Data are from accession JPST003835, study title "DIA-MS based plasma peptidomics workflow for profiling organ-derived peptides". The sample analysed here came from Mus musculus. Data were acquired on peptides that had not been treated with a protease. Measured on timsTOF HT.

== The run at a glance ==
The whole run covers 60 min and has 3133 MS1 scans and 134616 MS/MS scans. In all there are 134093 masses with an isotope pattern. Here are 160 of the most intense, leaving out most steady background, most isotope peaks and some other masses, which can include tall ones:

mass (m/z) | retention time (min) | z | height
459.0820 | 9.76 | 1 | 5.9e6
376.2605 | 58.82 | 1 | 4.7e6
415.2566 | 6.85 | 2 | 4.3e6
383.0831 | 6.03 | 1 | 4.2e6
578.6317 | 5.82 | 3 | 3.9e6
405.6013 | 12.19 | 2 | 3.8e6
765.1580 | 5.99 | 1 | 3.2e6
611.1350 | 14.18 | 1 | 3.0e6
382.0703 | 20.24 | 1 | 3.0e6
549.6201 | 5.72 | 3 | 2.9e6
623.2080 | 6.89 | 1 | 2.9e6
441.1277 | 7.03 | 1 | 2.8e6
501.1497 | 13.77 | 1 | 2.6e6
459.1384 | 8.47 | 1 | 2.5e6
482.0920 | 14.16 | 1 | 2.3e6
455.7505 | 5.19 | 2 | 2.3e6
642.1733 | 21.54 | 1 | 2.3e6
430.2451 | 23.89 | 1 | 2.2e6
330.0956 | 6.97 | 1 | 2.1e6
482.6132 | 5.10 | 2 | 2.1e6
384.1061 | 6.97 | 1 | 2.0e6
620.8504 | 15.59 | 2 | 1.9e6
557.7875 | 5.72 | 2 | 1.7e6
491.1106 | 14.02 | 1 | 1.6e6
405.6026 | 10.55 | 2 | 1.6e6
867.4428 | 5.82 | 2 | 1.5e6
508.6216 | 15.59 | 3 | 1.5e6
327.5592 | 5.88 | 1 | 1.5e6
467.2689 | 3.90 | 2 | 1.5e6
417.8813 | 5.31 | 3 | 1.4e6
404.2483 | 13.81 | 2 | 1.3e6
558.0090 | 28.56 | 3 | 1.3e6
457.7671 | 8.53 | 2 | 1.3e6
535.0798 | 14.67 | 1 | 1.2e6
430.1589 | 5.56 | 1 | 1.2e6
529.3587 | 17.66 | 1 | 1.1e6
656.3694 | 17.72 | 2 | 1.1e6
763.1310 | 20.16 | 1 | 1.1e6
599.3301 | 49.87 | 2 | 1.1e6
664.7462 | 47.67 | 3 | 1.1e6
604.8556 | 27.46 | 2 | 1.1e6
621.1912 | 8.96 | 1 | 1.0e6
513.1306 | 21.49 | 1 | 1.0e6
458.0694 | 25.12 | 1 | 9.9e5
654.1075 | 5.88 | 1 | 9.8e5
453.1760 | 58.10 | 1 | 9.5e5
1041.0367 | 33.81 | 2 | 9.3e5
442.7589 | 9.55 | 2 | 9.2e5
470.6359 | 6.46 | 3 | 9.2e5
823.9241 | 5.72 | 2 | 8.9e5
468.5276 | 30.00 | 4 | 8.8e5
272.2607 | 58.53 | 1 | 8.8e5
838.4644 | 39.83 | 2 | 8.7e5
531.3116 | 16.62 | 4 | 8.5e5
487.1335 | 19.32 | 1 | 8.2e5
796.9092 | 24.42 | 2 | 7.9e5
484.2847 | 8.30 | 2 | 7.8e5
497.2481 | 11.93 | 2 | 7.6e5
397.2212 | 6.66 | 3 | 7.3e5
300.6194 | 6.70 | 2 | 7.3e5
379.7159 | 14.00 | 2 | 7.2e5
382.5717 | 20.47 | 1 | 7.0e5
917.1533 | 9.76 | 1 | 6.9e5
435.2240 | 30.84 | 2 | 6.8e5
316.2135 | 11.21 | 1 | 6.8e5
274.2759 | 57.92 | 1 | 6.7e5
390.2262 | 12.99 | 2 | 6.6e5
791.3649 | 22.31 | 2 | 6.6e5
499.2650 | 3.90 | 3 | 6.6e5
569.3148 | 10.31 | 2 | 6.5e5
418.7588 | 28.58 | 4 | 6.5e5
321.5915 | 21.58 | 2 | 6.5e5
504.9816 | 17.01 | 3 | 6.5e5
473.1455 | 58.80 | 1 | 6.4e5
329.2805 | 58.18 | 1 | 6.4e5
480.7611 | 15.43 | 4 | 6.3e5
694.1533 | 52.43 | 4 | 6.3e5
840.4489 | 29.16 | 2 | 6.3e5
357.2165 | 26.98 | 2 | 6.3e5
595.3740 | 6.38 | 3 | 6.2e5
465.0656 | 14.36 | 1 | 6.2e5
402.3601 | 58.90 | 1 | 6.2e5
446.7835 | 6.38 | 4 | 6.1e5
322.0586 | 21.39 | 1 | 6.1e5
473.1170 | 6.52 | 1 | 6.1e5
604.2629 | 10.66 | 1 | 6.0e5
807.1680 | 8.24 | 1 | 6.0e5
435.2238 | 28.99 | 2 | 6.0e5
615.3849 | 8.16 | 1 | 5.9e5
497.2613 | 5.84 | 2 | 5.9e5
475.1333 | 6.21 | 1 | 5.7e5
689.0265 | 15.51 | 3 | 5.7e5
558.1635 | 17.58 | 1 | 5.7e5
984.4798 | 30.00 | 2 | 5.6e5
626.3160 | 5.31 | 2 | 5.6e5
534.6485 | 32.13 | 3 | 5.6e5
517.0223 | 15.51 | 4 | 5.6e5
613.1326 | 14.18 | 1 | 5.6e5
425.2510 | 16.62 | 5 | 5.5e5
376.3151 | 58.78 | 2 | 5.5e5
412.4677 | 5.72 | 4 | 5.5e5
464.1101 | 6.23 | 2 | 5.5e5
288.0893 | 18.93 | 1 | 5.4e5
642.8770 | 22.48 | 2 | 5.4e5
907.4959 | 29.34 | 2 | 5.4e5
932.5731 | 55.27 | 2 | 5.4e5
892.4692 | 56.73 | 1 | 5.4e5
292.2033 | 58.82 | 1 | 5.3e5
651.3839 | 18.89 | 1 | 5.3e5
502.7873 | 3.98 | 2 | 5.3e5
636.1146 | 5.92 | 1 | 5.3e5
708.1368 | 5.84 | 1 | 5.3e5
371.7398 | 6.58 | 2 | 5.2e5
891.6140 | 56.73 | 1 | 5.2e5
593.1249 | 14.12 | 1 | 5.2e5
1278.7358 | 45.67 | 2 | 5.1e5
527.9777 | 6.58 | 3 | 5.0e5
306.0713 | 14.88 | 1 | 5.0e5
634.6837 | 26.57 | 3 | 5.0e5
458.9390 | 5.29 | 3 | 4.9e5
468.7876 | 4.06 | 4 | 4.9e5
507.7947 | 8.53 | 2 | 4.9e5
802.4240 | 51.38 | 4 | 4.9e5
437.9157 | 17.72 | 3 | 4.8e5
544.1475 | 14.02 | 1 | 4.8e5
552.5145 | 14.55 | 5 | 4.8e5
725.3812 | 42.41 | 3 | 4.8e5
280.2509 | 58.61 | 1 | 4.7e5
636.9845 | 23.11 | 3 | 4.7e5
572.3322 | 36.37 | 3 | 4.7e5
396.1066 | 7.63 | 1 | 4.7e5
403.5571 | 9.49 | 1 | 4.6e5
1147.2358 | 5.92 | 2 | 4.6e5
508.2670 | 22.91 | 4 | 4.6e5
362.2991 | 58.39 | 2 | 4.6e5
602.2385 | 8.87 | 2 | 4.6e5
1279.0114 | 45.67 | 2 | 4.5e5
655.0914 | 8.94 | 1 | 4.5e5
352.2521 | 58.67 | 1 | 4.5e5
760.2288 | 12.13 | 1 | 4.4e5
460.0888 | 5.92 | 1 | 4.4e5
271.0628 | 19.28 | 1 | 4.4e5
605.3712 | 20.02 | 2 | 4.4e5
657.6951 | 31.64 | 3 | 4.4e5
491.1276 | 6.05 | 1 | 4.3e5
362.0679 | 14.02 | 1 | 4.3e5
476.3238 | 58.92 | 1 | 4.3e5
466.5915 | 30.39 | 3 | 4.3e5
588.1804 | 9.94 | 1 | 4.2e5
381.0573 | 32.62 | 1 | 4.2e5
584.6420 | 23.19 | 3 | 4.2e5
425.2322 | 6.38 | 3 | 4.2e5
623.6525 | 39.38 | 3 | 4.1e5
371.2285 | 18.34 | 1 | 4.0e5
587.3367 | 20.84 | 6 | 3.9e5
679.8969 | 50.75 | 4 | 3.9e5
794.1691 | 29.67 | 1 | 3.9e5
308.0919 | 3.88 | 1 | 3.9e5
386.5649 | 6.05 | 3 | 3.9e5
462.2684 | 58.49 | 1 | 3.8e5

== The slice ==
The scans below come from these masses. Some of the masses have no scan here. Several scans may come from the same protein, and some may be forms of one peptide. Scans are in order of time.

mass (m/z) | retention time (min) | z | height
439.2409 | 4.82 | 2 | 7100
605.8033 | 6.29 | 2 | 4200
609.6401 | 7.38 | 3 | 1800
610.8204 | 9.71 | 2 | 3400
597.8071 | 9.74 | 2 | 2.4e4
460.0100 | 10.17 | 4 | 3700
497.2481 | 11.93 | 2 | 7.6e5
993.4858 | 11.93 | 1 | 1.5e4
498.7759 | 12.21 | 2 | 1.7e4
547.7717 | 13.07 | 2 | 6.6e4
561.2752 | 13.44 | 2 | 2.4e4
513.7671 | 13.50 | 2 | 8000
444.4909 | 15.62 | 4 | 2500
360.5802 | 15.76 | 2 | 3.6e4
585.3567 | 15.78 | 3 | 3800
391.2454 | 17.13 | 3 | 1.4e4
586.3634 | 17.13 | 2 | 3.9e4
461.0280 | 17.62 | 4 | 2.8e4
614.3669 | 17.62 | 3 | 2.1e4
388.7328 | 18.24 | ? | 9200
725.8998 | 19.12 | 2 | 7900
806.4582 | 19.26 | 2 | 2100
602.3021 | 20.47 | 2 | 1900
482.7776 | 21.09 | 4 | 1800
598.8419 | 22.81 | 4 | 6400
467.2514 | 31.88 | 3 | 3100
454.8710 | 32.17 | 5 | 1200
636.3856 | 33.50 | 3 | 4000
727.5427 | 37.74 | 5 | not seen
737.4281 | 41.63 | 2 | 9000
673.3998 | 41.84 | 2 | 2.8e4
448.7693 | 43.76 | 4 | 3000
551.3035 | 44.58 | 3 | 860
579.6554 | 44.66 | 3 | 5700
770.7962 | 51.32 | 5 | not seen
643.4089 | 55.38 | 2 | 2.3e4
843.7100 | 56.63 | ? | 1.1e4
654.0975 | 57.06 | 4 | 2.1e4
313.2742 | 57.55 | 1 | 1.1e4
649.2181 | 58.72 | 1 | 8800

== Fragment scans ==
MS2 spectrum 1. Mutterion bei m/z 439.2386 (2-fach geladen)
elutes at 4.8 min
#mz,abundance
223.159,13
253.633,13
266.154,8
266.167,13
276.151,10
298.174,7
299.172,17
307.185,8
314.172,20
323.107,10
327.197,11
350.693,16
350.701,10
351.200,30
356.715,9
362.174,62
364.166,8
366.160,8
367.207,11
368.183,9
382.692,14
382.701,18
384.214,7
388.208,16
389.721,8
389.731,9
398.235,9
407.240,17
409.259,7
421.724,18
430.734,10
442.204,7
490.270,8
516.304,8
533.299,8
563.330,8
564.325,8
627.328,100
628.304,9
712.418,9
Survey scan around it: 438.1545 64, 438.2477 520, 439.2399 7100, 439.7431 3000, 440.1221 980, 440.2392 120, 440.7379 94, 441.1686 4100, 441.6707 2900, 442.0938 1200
Ranked matches:
- LHHKPVM[Oxidation] (90%)
Annotated peaks: 223.159 a2, 298.174 b5-H2O^2+, 307.185 b5^2+, 314.172 y5^2+, 350.701 y6-CH4SO^2+, 356.715 b6^2+, 362.174 y3, 382.701 y6^2+, 388.208 b3, 407.240 parent-CH4SO^2+, 430.734 parent-NH3^2+, 490.270 y4, 516.304 b4, 563.330 y5-CH4SO, 627.328 y5, 712.418 b6

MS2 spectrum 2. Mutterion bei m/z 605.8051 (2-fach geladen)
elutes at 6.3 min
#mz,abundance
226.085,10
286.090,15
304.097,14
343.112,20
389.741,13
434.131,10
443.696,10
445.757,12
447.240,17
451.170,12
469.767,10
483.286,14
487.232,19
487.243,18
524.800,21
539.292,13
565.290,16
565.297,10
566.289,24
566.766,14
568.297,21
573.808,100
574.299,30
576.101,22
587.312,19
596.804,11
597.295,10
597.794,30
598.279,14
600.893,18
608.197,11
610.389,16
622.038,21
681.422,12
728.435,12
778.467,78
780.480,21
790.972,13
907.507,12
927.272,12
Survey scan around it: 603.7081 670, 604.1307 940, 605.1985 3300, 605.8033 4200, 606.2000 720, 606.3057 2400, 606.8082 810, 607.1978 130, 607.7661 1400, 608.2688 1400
Ranked matches:
- [Acetyl]-M[Oxidation]NEPAKHRLG (99%)
Source protein: Adiponectin receptor protein 2 (Adipor2, Q8BQS5)
Annotated peaks: 286.090 b2-H2O, 304.097 b2, 389.741 y7^2+, 445.757 y8-NH3^2+, 568.297 b9^2+, 573.808 parent-CH4SO^2+, 596.804 parent-H2O^2+, 597.295 parent-NH3^2+, 610.389 y5, 681.422 y6, 778.467 y7, 907.507 y8

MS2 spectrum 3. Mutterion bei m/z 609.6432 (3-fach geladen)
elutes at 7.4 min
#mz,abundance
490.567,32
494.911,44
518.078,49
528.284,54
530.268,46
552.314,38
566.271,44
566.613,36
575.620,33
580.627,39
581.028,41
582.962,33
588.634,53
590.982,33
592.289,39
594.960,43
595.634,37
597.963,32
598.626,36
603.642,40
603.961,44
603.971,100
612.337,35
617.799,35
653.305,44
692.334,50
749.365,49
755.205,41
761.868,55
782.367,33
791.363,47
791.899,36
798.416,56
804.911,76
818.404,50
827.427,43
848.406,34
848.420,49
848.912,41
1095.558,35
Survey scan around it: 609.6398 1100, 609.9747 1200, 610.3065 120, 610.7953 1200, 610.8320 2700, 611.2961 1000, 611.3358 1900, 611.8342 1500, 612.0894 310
Ranked matches:
- SSGVIQRHTEKENDNL (90%)
Source protein: Scavenger receptor cysteine-rich type 1 protein M130 (Cd163, Q2VLH6)
Annotated peaks: 580.627 y15^3+, 603.642 parent-H2O^3+, 603.961 parent-NH3^3+, 612.337 b11^2+, 692.334 y11^2+, 782.367 b14-H2O^2+, 798.416 y13^2+, 818.404 y14-NH3^2+, 848.406 b15^2+, 848.912 b15^2+ isotope, 1095.558 b10

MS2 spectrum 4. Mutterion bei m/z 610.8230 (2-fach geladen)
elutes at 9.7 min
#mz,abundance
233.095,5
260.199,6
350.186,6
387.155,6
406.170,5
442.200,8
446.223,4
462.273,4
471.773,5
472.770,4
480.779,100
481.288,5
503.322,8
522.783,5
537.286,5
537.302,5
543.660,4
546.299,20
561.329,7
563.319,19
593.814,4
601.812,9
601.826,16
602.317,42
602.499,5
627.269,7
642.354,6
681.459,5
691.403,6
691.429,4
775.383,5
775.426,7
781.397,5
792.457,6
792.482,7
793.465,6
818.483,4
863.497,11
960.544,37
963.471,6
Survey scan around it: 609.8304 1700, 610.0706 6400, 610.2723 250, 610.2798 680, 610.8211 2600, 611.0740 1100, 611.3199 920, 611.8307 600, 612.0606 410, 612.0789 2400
Ranked matches:
- EMPATKTLSRS (99%)
Source protein: Acyl-CoA dehydrogenase family member 10 (Acad10, Q8K370)
Annotated peaks: 233.095 a2, 462.273 y4, 471.773 y9-H2O^2+, 480.779 y9^2+, 537.286 y10-H2O^2+, 546.299 y10^2+, 563.319 y5, 601.812 parent-H2O^2+, 602.317 parent-NH3^2+, 691.403 y6, 775.426 y7-NH3, 792.457 y7, 863.497 y8, 960.544 y9

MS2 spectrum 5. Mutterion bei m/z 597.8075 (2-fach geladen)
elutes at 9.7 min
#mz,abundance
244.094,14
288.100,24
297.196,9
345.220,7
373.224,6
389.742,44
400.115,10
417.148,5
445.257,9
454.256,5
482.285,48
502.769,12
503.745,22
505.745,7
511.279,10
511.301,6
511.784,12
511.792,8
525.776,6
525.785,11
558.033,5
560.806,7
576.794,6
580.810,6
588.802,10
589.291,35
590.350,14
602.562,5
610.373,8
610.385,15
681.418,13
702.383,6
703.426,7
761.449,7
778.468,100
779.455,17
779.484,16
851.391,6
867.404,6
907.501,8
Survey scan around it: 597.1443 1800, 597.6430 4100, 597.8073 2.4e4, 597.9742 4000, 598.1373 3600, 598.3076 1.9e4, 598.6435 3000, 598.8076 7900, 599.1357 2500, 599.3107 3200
Relative to scan 2, the neutral mass is about 16.00 Da lighter. The peaks in common include scan 2's y6, y7, y7^2+ and y8. Moved by the same mass: scan 2's b2 to 288.100.
Ranked matches:
- [Acetyl]-MNEPAKHRLG (99%)
Source protein: Adiponectin receptor protein 2 (Adipor2, Q8BQS5)
Annotated peaks: 244.094 internal NE, 288.100 b2, 345.220 y3, 389.742 y7^2+, 400.115 b3-NH3, 417.148 b3, 445.257 y8-H2O^2+, 454.256 y8^2+, 482.285 y4, 502.769 y9-NH3^2+, 503.745 b8^2+, 511.279 y9^2+, 511.784 y9^2+ isotope, 588.802 parent-H2O^2+, 589.291 parent-NH3^2+, 590.350 internal PAKHR, 610.373 y5, 681.418 y6, 761.449 y7-NH3, 778.468 y7, 907.501 y8

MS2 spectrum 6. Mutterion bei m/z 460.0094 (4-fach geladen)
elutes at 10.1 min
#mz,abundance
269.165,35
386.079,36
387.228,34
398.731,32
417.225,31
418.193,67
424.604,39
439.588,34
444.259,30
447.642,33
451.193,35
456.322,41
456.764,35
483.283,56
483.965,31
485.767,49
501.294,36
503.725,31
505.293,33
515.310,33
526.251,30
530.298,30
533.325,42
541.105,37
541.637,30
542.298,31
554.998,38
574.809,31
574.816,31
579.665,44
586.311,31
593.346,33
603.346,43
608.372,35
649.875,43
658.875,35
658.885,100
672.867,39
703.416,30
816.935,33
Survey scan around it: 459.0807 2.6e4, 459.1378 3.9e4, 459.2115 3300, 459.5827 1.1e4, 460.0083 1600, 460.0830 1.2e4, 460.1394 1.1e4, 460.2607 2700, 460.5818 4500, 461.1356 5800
Ranked matches: unassigned

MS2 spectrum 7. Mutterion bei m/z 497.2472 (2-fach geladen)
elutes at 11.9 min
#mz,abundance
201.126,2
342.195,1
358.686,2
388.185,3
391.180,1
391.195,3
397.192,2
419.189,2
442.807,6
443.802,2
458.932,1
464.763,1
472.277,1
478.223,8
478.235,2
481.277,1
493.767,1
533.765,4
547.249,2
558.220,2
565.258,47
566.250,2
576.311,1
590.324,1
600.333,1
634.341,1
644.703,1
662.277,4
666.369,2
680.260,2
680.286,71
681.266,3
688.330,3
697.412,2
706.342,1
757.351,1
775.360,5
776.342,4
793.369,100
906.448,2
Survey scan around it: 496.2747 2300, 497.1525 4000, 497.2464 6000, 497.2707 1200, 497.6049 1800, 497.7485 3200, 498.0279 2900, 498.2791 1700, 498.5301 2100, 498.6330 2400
Ranked matches:
- SILDSSERS (99%)
Source protein: Kynureninase (Kynu, Q9CXF0)
Annotated peaks: 201.126 b2, 388.185 y7-H2O^2+, 391.195 y3, 397.192 y7^2+, 478.223 y4, 547.249 y5-H2O, 565.258 y5, 662.277 y6-H2O, 680.286 y6, 775.360 y7-H2O, 776.342 y7-NH3, 793.369 y7, 906.448 y8

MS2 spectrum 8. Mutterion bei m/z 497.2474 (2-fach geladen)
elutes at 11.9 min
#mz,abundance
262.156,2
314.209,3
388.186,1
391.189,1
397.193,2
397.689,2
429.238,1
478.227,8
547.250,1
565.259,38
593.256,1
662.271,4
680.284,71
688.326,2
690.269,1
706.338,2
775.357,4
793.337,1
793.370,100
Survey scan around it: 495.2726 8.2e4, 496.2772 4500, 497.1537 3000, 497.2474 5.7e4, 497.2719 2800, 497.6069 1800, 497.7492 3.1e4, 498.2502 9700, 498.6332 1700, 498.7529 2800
Same precursor as scan 7 and at about the same time. Shared peaks include that scan's y3, y4, y5, y6, y7 and y7^2+.
Ranked matches:
- SILDSSERS (99%)
Source protein: Kynureninase (Kynu, Q9CXF0)
Annotated peaks: 262.156 y2, 314.209 b3, 388.186 y7-H2O^2+, 391.189 y3, 397.193 y7^2+, 429.238 b4, 478.227 y4, 547.250 y5-H2O, 565.259 y5, 662.271 y6-H2O, 680.284 y6, 775.357 y7-H2O, 793.370 y7

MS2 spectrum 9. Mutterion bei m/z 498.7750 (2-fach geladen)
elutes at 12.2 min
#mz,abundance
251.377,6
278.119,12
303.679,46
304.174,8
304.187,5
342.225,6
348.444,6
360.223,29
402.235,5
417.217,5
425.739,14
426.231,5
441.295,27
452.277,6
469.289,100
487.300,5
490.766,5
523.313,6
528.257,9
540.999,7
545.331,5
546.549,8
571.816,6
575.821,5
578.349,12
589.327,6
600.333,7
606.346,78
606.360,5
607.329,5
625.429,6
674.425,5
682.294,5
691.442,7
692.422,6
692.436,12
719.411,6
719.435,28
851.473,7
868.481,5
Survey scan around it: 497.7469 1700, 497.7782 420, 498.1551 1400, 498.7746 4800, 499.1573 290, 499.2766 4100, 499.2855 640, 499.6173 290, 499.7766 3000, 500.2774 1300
Ranked matches:
- RAAAVHLMQ (98%)
Source protein: Tetratricopeptide repeat protein 38 (Ttc38, A3KMP2)
Annotated peaks: 278.119 y2, 303.679 b6^2+, 360.223 b7^2+, 425.739 b8^2+, 441.295 a5, 469.289 b5, 528.257 y4, 589.327 b6-NH3, 606.346 b6, 691.442 a7, 719.435 b7

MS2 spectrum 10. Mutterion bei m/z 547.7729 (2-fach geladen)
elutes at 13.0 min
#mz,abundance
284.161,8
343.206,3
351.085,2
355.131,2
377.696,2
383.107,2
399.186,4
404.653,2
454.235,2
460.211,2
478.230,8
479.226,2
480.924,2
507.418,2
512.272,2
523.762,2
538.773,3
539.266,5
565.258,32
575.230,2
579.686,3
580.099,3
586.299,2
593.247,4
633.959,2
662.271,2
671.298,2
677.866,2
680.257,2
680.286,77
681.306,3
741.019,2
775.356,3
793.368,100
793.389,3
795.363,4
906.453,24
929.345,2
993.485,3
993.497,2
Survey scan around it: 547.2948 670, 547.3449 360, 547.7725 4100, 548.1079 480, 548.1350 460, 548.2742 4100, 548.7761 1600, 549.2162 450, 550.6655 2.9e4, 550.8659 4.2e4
Compared with scan 8, the neutral mass is about 101.05 Da heavier. Shared peaks include that scan's y4, y5, y6 and y7.
Ranked matches:
- TSILDSSERS (99%)
Source protein: Kynureninase (Kynu, Q9CXF0)
Annotated peaks: 284.161 b3-H2O, 460.211 y4-H2O, 478.230 y4, 512.272 b5-H2O, 565.258 y5, 662.271 y6-H2O, 680.286 y6, 775.356 y7-H2O, 793.368 y7, 906.453 y8, 993.485 y9

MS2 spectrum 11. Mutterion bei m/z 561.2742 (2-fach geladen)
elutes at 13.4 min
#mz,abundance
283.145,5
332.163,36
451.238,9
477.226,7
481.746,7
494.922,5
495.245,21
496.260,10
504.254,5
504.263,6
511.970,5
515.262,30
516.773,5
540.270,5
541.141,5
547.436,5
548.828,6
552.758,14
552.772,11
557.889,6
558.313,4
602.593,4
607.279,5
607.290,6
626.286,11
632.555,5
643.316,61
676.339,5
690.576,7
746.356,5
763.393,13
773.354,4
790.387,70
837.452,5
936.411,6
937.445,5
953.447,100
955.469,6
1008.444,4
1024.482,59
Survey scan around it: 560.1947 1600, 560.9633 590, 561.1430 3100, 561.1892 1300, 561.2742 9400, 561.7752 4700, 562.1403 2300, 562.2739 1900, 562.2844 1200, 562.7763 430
Ranked matches:
- PAYFQRPEN (99%)
Source protein: Eukaryotic translation initiation factor 3 subunit A (Eif3a, P23116)
Annotated peaks: 332.163 b3, 477.226 y7^2+, 495.245 b8^2+, 515.262 y4, 552.758 parent-NH3^2+, 607.290 b5, 626.286 y5-NH3, 643.316 y5, 746.356 b6-NH3, 763.393 b6, 773.354 y6-NH3, 790.387 y6, 936.411 y7-NH3, 953.447 y7, 1024.482 y8

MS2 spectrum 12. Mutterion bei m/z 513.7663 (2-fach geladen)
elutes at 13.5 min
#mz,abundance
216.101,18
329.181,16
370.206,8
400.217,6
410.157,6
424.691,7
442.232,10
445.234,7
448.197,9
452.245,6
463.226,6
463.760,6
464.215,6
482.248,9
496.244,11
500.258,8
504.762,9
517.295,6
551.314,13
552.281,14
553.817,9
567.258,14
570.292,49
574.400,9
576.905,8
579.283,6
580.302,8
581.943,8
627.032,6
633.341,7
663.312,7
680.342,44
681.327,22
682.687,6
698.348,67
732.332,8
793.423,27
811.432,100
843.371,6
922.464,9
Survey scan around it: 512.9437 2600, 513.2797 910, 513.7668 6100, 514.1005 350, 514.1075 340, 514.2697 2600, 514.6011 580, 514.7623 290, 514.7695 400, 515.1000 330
Ranked matches:
- SQLQAEHTL (99%)
Source protein: Rho GTPase-activating protein 35 (Arhgap35, Q91YM2)
Annotated peaks: 216.101 b2, 329.181 b3, 370.206 y3, 442.232 internal LQAE, 504.762 parent-H2O^2+, 552.281 y5-H2O, 570.292 y5, 680.342 y6-H2O, 681.327 y6-NH3, 698.348 y6, 793.423 y7-H2O, 811.432 y7, 922.464 y8-NH3

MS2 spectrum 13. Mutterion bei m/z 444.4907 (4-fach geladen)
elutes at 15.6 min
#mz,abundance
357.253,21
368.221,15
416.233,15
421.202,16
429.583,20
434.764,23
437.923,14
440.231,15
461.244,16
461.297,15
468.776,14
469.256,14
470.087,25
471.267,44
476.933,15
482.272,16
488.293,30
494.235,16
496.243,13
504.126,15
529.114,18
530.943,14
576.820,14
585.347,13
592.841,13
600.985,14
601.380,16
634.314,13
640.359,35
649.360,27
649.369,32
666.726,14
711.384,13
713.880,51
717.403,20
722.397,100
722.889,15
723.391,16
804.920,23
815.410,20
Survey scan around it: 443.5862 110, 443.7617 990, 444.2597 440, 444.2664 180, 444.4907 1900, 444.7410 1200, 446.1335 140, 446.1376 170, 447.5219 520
Ranked matches:
- PAYFQRPENALKRAN (60%)
Source protein: Eukaryotic translation initiation factor 3 subunit A (Eif3a, P23116), if the peptide is right
Annotated peaks: 440.231 parent-NH3^4+, 471.267 y4-NH3, 488.293 y4, 601.380 y5, 640.359 y11-NH3^2+, 713.880 y12-NH3^2+, 722.397 y12^2+

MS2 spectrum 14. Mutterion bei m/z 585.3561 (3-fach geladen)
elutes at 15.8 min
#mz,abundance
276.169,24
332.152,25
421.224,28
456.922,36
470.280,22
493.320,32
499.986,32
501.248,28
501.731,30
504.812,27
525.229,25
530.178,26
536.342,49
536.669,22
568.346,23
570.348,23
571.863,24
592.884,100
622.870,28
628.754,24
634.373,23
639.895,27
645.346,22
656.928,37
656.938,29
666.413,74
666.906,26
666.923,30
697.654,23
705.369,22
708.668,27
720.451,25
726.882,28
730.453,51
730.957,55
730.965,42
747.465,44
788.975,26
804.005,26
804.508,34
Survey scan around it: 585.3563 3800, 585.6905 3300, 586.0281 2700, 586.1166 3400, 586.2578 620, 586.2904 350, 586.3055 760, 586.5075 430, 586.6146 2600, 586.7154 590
Ranked matches:
- FFKPTPKRHKILLE (90%)
Source protein: Kynureninase (Kynu, Q9CXF0)
Annotated peaks: 634.373 b10^2+, 666.413 y11^2+, 730.453 y12^2+, 730.957 y12^2+ isotope, 747.465 b12^2+, 804.005 b13^2+, 804.508 b13^2+ isotope

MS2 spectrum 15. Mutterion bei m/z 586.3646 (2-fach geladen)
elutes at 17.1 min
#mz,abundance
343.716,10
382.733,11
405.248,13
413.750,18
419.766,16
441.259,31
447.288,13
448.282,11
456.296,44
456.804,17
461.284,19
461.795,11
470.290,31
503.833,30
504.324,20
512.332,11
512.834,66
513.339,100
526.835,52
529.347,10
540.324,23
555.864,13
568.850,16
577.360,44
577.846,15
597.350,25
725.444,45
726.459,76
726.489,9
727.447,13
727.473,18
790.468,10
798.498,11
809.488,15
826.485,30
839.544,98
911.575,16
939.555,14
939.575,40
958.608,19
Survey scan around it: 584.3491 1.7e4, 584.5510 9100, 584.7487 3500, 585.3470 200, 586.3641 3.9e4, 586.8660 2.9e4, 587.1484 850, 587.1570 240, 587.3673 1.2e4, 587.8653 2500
Ranked matches:
- NVARVGKTLLT (99%)
Source protein: 4-aminobutyrate aminotransferase, mitochondrial (Abat, P61922)
Annotated peaks: 413.750 b8^2+, 441.259 b4, 447.288 y4, 461.284 b9-H2O^2+, 470.290 b9^2+, 512.332 a5, 526.835 b10^2+, 529.347 y10^2+, 540.324 b5, 577.360 parent-H2O^2+, 577.846 parent-NH3^2+, 597.350 b6, 725.444 b7, 798.498 a8, 826.485 b8, 939.575 b9, 958.608 y9

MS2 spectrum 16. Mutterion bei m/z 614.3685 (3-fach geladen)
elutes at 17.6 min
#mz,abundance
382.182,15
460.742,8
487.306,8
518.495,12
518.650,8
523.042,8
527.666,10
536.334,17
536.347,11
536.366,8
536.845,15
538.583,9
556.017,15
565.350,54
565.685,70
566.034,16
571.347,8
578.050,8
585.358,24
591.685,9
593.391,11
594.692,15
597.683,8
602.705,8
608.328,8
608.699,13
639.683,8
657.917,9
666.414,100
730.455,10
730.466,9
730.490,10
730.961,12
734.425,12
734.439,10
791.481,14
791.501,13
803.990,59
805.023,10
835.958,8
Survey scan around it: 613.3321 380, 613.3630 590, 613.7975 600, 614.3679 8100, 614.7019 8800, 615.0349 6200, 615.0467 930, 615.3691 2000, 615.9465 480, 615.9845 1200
Ranked matches:
- SFFKPTPKRHKILLE (90%)
Source protein: Kynureninase (Kynu, Q9CXF0)
Annotated peaks: 382.182 b3, 487.306 y4, 536.334 y13^3+, 585.358 y14^3+, 608.699 parent-NH3^3+, 666.414 y11^2+, 730.455 y12^2+, 730.961 y12^2+ isotope, 734.439 b12^2+, 803.990 y13^2+

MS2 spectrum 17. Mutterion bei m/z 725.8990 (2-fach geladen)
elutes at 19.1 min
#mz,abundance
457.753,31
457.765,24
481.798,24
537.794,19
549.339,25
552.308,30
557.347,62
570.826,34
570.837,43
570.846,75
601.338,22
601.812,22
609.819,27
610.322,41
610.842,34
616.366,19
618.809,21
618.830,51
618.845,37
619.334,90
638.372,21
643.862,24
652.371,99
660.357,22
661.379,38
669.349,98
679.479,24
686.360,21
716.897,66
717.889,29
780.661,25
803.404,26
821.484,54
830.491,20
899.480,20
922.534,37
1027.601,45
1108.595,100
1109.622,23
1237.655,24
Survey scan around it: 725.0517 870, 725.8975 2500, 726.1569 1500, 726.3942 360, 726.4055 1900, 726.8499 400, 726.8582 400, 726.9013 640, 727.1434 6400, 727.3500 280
Ranked matches:
- LTQGETLRKLYE (99%)
Source protein: Delta(24)-sterol reductase (Dhcr24, Q8VCH6)
Annotated peaks: 552.308 y4, 570.837 b10^2+, 609.819 y10-H2O^2+, 610.322 y10-NH3^2+, 618.830 y10^2+, 643.862 b11-NH3^2+, 652.371 b11^2+, 660.357 y11-H2O^2+, 669.349 y11^2+, 716.897 parent-H2O^2+, 821.484 y6, 899.480 b8, 922.534 y7, 1027.601 b9, 1108.595 y9

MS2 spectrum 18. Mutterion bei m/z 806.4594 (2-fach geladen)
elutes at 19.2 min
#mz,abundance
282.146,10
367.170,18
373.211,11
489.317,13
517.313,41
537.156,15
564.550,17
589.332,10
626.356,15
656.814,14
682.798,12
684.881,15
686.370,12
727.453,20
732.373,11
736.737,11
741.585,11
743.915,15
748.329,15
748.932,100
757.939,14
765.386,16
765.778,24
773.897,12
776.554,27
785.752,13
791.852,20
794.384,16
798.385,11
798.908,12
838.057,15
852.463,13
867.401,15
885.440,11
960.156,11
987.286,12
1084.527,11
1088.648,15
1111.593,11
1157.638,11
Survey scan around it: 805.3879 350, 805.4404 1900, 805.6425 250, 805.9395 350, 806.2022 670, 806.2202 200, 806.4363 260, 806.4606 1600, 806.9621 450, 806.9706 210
Ranked matches:
- KIFGAPLPAESKEKP (90%)
Source protein: Activator of basal transcription 1 (Abt1, Q9QYL7)
Annotated peaks: 373.211 y3, 489.317 a5, 517.313 b5, 684.881 b13^2+, 727.453 b7, 748.932 b14^2+

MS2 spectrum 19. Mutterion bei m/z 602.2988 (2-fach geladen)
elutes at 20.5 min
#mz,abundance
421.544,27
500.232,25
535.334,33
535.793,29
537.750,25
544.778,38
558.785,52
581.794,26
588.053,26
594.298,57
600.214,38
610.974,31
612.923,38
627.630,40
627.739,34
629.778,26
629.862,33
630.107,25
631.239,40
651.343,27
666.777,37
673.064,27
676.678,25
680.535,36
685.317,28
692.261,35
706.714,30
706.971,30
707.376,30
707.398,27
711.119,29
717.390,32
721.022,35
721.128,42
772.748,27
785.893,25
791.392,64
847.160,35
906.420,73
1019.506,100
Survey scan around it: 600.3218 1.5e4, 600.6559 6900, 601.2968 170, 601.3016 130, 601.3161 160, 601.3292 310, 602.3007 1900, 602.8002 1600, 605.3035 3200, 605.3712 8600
Ranked matches:
- SPLDSTARDEL (99%)
Source protein: Procollagen galactosyltransferase 1 (Colgalt1, Q8K297)
Annotated peaks: 500.232 b5, 558.785 y10^2+, 791.392 y7, 906.420 y8, 1019.506 y9

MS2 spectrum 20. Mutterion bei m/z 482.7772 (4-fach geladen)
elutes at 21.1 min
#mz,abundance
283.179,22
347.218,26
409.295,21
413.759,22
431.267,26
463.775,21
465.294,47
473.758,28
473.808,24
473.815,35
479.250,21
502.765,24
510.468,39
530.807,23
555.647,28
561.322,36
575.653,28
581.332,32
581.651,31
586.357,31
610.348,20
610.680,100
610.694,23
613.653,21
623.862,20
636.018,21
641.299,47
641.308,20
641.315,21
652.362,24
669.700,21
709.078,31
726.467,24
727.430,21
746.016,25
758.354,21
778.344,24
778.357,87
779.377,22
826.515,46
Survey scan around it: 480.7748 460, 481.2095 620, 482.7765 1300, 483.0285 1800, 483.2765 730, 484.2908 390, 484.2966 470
Ranked matches:
- VSLERKLVPKHGDRFF (90%)
Source protein: Arylamine N-acetyltransferase 2 (Nat2, P50295)
Annotated peaks: 413.759 b7^2+, 581.332 y14^3+, 610.348 y15^3+, 641.308 y5, 778.357 y6, 826.515 b7

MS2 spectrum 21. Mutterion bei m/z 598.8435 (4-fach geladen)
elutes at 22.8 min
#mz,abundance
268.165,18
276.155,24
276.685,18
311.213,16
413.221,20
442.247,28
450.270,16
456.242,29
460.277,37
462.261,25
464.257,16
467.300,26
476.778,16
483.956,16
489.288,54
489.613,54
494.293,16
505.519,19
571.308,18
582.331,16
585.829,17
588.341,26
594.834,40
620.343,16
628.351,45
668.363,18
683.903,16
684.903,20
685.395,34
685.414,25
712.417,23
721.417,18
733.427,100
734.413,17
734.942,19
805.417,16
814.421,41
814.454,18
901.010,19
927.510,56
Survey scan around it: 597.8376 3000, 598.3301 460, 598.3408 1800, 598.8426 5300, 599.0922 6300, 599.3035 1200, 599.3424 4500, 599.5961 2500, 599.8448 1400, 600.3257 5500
Ranked matches:
- NTLHKYGIPIGAKPTNVQLAKE (90%)
Source protein: von Willebrand factor A domain-containing protein 8 (Vwa8, Q8CC88)
Annotated peaks: 268.165 internal GIP, 276.155 y2, 460.277 y4, 464.257 b8^2+, 467.300 internal PIGAK, 489.288 y14^3+, 571.308 y5-NH3, 588.341 y5, 628.351 y12^2+, 684.903 y13^2+, 733.427 y14^2+, 814.421 b7, 927.510 b8

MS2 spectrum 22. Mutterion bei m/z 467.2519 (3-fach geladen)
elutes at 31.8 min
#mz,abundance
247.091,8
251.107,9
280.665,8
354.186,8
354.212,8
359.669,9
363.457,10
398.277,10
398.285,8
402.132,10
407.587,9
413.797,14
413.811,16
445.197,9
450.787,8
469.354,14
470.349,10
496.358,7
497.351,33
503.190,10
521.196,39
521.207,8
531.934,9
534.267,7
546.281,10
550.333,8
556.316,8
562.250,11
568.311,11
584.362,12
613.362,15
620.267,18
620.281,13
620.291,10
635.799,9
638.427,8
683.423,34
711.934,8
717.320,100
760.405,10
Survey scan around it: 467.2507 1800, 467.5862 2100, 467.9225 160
Ranked matches:
- GKVLVWPVDYSH (90%)
Source protein: UDP-glucuronosyltransferase (Ugt2b36, Q3UEP4)
Annotated peaks: 398.277 b4, 497.351 b5, 503.190 y4-H2O, 521.196 y4, 562.250 internal PVDYS, 620.267 y5, 683.423 b6, 717.320 y6

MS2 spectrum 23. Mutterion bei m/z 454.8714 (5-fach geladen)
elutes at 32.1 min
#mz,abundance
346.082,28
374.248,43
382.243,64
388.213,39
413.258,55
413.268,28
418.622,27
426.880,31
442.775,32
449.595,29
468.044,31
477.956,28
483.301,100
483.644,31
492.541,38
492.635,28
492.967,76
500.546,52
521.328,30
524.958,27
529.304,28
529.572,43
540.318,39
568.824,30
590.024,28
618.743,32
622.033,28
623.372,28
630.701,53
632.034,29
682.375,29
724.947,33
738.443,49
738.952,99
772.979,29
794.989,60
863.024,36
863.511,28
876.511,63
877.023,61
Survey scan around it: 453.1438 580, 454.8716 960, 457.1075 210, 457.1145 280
Ranked matches:
- [Acetyl]-AEARKRRELLPLIYHHLL (60%)
Source protein: Treacle protein (Tcof1, O08784), if the peptide is right
Annotated peaks: 382.243 y3, 492.635 b12^3+, 682.375 y5, 738.443 b12^2+, 794.989 b13^2+, 876.511 b14^2+

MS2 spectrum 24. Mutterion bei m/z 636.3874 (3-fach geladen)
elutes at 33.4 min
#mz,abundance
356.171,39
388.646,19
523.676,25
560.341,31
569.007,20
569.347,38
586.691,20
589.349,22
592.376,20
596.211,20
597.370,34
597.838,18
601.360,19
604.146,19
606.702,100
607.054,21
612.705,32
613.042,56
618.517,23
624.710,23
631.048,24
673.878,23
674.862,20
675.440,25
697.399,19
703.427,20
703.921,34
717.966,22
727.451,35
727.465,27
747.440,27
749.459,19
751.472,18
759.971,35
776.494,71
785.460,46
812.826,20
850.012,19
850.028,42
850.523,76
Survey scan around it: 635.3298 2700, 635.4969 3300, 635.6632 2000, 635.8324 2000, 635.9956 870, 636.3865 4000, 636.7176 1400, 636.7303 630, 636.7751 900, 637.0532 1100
Ranked matches:
- AHFVLSKRGPLAKIWLA (90%)
Source protein: Double-strand-break repair protein rad21 homolog (Rad21, Q61550)
Annotated peaks: 356.171 b3, 612.705 y16^3+, 613.042 y16^3+ isotope, 703.427 b13^2+, 759.971 b14^2+, 776.494 y14^2+, 850.028 y15^2+, 850.523 y15^2+ isotope

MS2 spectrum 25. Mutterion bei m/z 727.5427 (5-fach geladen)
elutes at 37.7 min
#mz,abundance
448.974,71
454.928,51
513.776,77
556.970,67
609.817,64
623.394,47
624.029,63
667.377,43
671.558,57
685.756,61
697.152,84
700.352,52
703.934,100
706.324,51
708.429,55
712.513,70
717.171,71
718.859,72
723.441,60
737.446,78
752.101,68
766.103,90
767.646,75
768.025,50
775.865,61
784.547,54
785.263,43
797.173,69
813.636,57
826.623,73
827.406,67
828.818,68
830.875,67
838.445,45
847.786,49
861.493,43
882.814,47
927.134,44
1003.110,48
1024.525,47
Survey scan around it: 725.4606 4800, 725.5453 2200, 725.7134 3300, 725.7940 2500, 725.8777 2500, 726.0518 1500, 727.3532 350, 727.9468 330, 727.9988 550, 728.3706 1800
Ranked matches: no peptide assigned

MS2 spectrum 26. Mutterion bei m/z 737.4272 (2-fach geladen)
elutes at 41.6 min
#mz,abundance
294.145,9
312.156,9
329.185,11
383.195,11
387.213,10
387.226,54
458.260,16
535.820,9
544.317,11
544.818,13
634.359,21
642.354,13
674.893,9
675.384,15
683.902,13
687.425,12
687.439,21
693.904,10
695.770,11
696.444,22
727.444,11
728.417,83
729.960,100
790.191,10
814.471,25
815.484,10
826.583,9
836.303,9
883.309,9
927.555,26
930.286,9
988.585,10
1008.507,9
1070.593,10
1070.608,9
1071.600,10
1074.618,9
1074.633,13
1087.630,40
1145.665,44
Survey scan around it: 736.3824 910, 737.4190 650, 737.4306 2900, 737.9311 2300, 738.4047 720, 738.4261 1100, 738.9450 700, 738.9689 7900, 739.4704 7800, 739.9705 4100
Ranked matches:
- QSIAFISRLAPTVA (99%)
Source protein: Transmembrane protein 33 (Tmem33, Q9CR67)
Annotated peaks: 312.156 b3-NH3, 329.185 b3, 383.195 b4-NH3, 387.226 y4, 458.260 y5, 544.317 b10^2+, 544.818 b10^2+ isotope, 634.359 b12-H2O^2+, 642.354 b6-H2O, 683.902 b13-H2O^2+, 727.444 y7, 728.417 parent-H2O^2+, 814.471 y8, 927.555 y9, 1070.593 b10-NH3, 1071.600 b10-NH3 isotope, 1074.633 y10, 1087.630 b10, 1145.665 y11

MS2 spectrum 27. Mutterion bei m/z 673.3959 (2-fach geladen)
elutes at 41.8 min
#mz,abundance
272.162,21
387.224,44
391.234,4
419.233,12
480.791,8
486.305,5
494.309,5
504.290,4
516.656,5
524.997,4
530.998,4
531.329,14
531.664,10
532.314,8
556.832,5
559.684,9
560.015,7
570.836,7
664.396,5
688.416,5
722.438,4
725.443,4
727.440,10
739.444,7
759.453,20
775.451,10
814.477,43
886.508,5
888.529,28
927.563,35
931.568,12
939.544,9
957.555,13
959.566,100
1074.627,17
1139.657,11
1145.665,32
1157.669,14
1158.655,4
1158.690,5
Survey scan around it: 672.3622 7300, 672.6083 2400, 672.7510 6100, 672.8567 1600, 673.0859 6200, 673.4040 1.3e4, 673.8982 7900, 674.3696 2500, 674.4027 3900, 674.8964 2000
Against scan 26, this peptide measures about 128.06 Da lighter. Shared peaks include that scan's y4, y7, y8, y9, y10 and y11. Shifted by that mass: scan 26's b10 to 959.566 (b9 here).
Ranked matches:
- SIAFISRLAPTVA (99%)
Source protein: Transmembrane protein 33 (Tmem33, Q9CR67)
Annotated peaks: 272.162 b3, 387.224 y4, 391.234 a4, 419.233 b4, 504.290 internal FISR, 532.314 b5, 664.396 parent-H2O^2+, 727.440 y7, 775.451 b7, 814.477 y8, 888.529 b8, 927.563 y9, 931.568 a9, 959.566 b9, 1074.627 y10, 1139.657 b11-H2O, 1145.665 y11, 1157.669 b11

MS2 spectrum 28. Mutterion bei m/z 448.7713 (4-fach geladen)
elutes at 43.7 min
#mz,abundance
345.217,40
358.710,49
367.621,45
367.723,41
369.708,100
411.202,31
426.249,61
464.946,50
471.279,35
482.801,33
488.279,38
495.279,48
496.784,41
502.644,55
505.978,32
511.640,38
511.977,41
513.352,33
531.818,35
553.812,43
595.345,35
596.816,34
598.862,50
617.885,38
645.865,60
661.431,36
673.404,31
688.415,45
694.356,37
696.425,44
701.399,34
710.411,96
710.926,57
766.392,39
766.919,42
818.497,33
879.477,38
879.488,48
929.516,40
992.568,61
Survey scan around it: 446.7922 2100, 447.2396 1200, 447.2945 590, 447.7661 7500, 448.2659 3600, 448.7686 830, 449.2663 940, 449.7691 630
Ranked matches:
- IGKRNFYIIKWLQL (90%)
Source protein: Tyrosine--tRNA ligase, mitochondrial (Yars2, Q8BYL4)
Annotated peaks: 358.710 b6^2+, 488.279 b8-NH3^2+, 496.784 b8^2+, 511.640 b12^3+, 511.977 b12^3+ isotope, 701.399 b11-H2O^2+, 710.411 b11^2+, 879.488 b7, 992.568 b8

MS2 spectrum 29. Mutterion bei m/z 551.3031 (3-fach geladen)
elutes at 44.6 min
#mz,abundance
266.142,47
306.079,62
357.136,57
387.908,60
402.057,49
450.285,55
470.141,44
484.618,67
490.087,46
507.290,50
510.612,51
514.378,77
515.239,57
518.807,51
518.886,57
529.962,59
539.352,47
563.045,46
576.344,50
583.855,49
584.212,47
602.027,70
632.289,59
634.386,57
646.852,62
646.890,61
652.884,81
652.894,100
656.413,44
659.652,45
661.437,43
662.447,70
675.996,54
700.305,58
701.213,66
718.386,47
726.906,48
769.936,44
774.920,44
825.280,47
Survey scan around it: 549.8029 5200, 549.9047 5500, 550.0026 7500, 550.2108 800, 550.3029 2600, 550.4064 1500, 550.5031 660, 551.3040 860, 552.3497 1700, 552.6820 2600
Ranked matches:
- NSFHDVYKFIRLL (90%)
Source protein: Kynureninase (Kynu, Q9CXF0)
Annotated peaks: 514.378 y4, 583.855 y9^2+, 584.212 b5-NH3, 661.437 y5, 700.305 b6

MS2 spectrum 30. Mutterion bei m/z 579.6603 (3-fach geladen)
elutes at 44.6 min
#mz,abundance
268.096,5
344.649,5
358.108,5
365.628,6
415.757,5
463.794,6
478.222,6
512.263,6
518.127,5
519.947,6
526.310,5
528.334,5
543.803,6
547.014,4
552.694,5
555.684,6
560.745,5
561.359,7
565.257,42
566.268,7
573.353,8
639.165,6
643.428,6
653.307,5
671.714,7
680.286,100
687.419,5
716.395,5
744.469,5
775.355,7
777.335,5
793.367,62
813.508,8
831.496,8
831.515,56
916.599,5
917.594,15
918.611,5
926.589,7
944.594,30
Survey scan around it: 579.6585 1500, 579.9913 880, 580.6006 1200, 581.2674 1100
Relative to scan 10, the neutral mass is about 642.43 Da heavier. The peaks in common include scan 10's y4, y5, y6 and y7.
Ranked matches:
- FIRLLTSILDSSERS (99%)
Source protein: Kynureninase (Kynu, Q9CXF0)
Annotated peaks: 463.794 b8-H2O^2+, 478.222 y4, 565.257 y5, 643.428 b5, 680.286 y6, 744.469 b6, 775.355 y7-H2O, 793.367 y7, 813.508 b7-H2O, 831.515 b7, 916.599 a8, 926.589 b8-H2O, 944.594 b8

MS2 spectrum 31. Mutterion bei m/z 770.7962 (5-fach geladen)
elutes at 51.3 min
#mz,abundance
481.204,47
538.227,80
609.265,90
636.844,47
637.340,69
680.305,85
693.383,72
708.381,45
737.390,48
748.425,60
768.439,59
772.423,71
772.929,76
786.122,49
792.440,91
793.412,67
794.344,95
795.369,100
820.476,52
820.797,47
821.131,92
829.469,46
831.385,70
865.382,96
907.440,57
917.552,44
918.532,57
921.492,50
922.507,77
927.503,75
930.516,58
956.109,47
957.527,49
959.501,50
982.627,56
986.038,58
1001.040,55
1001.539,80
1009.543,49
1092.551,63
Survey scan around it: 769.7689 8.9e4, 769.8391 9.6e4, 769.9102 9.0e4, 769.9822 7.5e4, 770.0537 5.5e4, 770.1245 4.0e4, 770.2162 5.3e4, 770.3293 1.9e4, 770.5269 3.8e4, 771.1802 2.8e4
Ranked matches: unassigned

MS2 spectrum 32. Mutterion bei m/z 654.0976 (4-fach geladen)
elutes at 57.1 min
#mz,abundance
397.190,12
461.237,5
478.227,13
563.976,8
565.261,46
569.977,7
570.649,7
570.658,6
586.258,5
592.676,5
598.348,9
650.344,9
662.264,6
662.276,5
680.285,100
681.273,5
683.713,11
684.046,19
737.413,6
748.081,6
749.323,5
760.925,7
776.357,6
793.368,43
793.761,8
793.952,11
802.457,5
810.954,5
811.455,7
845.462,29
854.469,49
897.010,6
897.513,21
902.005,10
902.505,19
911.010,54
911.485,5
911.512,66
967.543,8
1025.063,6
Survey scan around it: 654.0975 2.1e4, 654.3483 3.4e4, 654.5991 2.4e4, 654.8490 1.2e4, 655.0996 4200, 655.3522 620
Relative to scan 30, this peptide measures about 876.40 Da heavier. Shared peaks include scan 30's y4, y5, y6 and y7.
Ranked matches:
- SFHDVYKFIRLLTSILDSSERS (90%)
Source protein: Kynureninase (Kynu, Q9CXF0)
Annotated peaks: 397.190 y7^2+, 478.227 y4, 565.261 y5, 569.977 b14^3+, 586.258 b5, 662.276 y6-H2O, 680.285 y6, 683.713 b17^3+, 684.046 b17^3+ isotope, 748.081 y19^3+, 749.323 b6, 776.357 y7-NH3, 793.368 y7, 793.761 y20^3+, 810.954 b13^2+, 811.455 b13^2+ isotope, 845.462 b14-H2O^2+, 854.469 b14^2+, 902.005 b15-H2O^2+, 902.505 b15-NH3^2+, 911.010 b15^2+, 911.512 b15^2+ isotope, 967.543 b16^2+, 1025.063 b17^2+

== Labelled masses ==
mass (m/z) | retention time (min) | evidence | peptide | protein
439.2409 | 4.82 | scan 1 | LHHKPVM[Oxidation] | -
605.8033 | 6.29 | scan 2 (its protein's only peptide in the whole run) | [Acetyl]-M[Oxidation]NEPAKHRLG | Adipor2 (rests on one peptide)
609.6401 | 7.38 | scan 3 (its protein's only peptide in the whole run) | SSGVIQRHTEKENDNL | Cd163 (rests on one peptide)
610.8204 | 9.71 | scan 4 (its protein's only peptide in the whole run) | EMPATKTLSRS | Acad10 (rests on one peptide)
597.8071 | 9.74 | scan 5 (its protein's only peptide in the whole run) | [Acetyl]-MNEPAKHRLG | Adipor2 (rests on one peptide)
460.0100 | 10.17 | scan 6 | unknown | -
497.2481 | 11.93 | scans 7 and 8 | SILDSSERS | Kynu
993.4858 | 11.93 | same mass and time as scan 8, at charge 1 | SILDSSERS | Kynu
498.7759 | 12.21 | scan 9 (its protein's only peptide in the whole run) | RAAAVHLMQ | Ttc38 (rests on one peptide)
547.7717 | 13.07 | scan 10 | TSILDSSERS | Kynu
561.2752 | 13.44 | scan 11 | PAYFQRPEN | Eif3a
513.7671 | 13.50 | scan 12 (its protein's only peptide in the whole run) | SQLQAEHTL | Arhgap35 (rests on one peptide)
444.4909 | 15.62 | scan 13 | PAYFQRPENALKRAN (uncertain) | Eif3a, if the peptide is right
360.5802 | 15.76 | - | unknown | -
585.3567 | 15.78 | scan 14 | FFKPTPKRHKILLE | Kynu
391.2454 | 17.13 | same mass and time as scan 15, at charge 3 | NVARVGKTLLT | Abat
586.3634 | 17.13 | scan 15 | NVARVGKTLLT | Abat
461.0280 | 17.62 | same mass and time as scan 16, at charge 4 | SFFKPTPKRHKILLE | Kynu
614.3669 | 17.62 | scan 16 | SFFKPTPKRHKILLE | Kynu
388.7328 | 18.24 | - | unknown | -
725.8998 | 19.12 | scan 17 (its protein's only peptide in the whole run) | LTQGETLRKLYE | Dhcr24 (rests on one peptide)
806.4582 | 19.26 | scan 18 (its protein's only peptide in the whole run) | KIFGAPLPAESKEKP | Abt1 (rests on one peptide)
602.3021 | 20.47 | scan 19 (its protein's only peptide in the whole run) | SPLDSTARDEL | Colgalt1 (rests on one peptide)
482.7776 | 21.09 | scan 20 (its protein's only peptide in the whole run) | VSLERKLVPKHGDRFF | Nat2 (rests on one peptide)
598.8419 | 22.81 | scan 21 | NTLHKYGIPIGAKPTNVQLAKE | Vwa8
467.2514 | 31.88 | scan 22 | GKVLVWPVDYSH | Ugt2b36
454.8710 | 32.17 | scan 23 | [Acetyl]-AEARKRRELLPLIYHHLL (uncertain) | Tcof1, if the peptide is right
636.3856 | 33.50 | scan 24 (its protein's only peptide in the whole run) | AHFVLSKRGPLAKIWLA | Rad21 (rests on one peptide)
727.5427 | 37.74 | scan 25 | unknown | -
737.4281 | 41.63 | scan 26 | QSIAFISRLAPTVA | Tmem33
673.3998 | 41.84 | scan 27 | SIAFISRLAPTVA | Tmem33
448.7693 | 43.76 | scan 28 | IGKRNFYIIKWLQL | Yars2
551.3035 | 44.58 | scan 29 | NSFHDVYKFIRLL | Kynu
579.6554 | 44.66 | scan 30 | FIRLLTSILDSSERS | Kynu
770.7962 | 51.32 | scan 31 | unknown | -
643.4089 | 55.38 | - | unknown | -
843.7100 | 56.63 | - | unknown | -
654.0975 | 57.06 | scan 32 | SFHDVYKFIRLLTSILDSSERS | Kynu
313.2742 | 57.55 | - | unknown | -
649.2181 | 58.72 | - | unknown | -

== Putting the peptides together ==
- Scans 7, 8, 10, 14, 16, 29, 30 and 32: 7 peptides of Kynureninase (Kynu, Q9CXF0). These scans cover residues 147-161 and 442-464 of its 464 residues.
- Scans 26 and 27: 2 peptides of Transmembrane protein 33 (Tmem33, Q9CR67). These scans cover residues 234-247 of its 247 residues.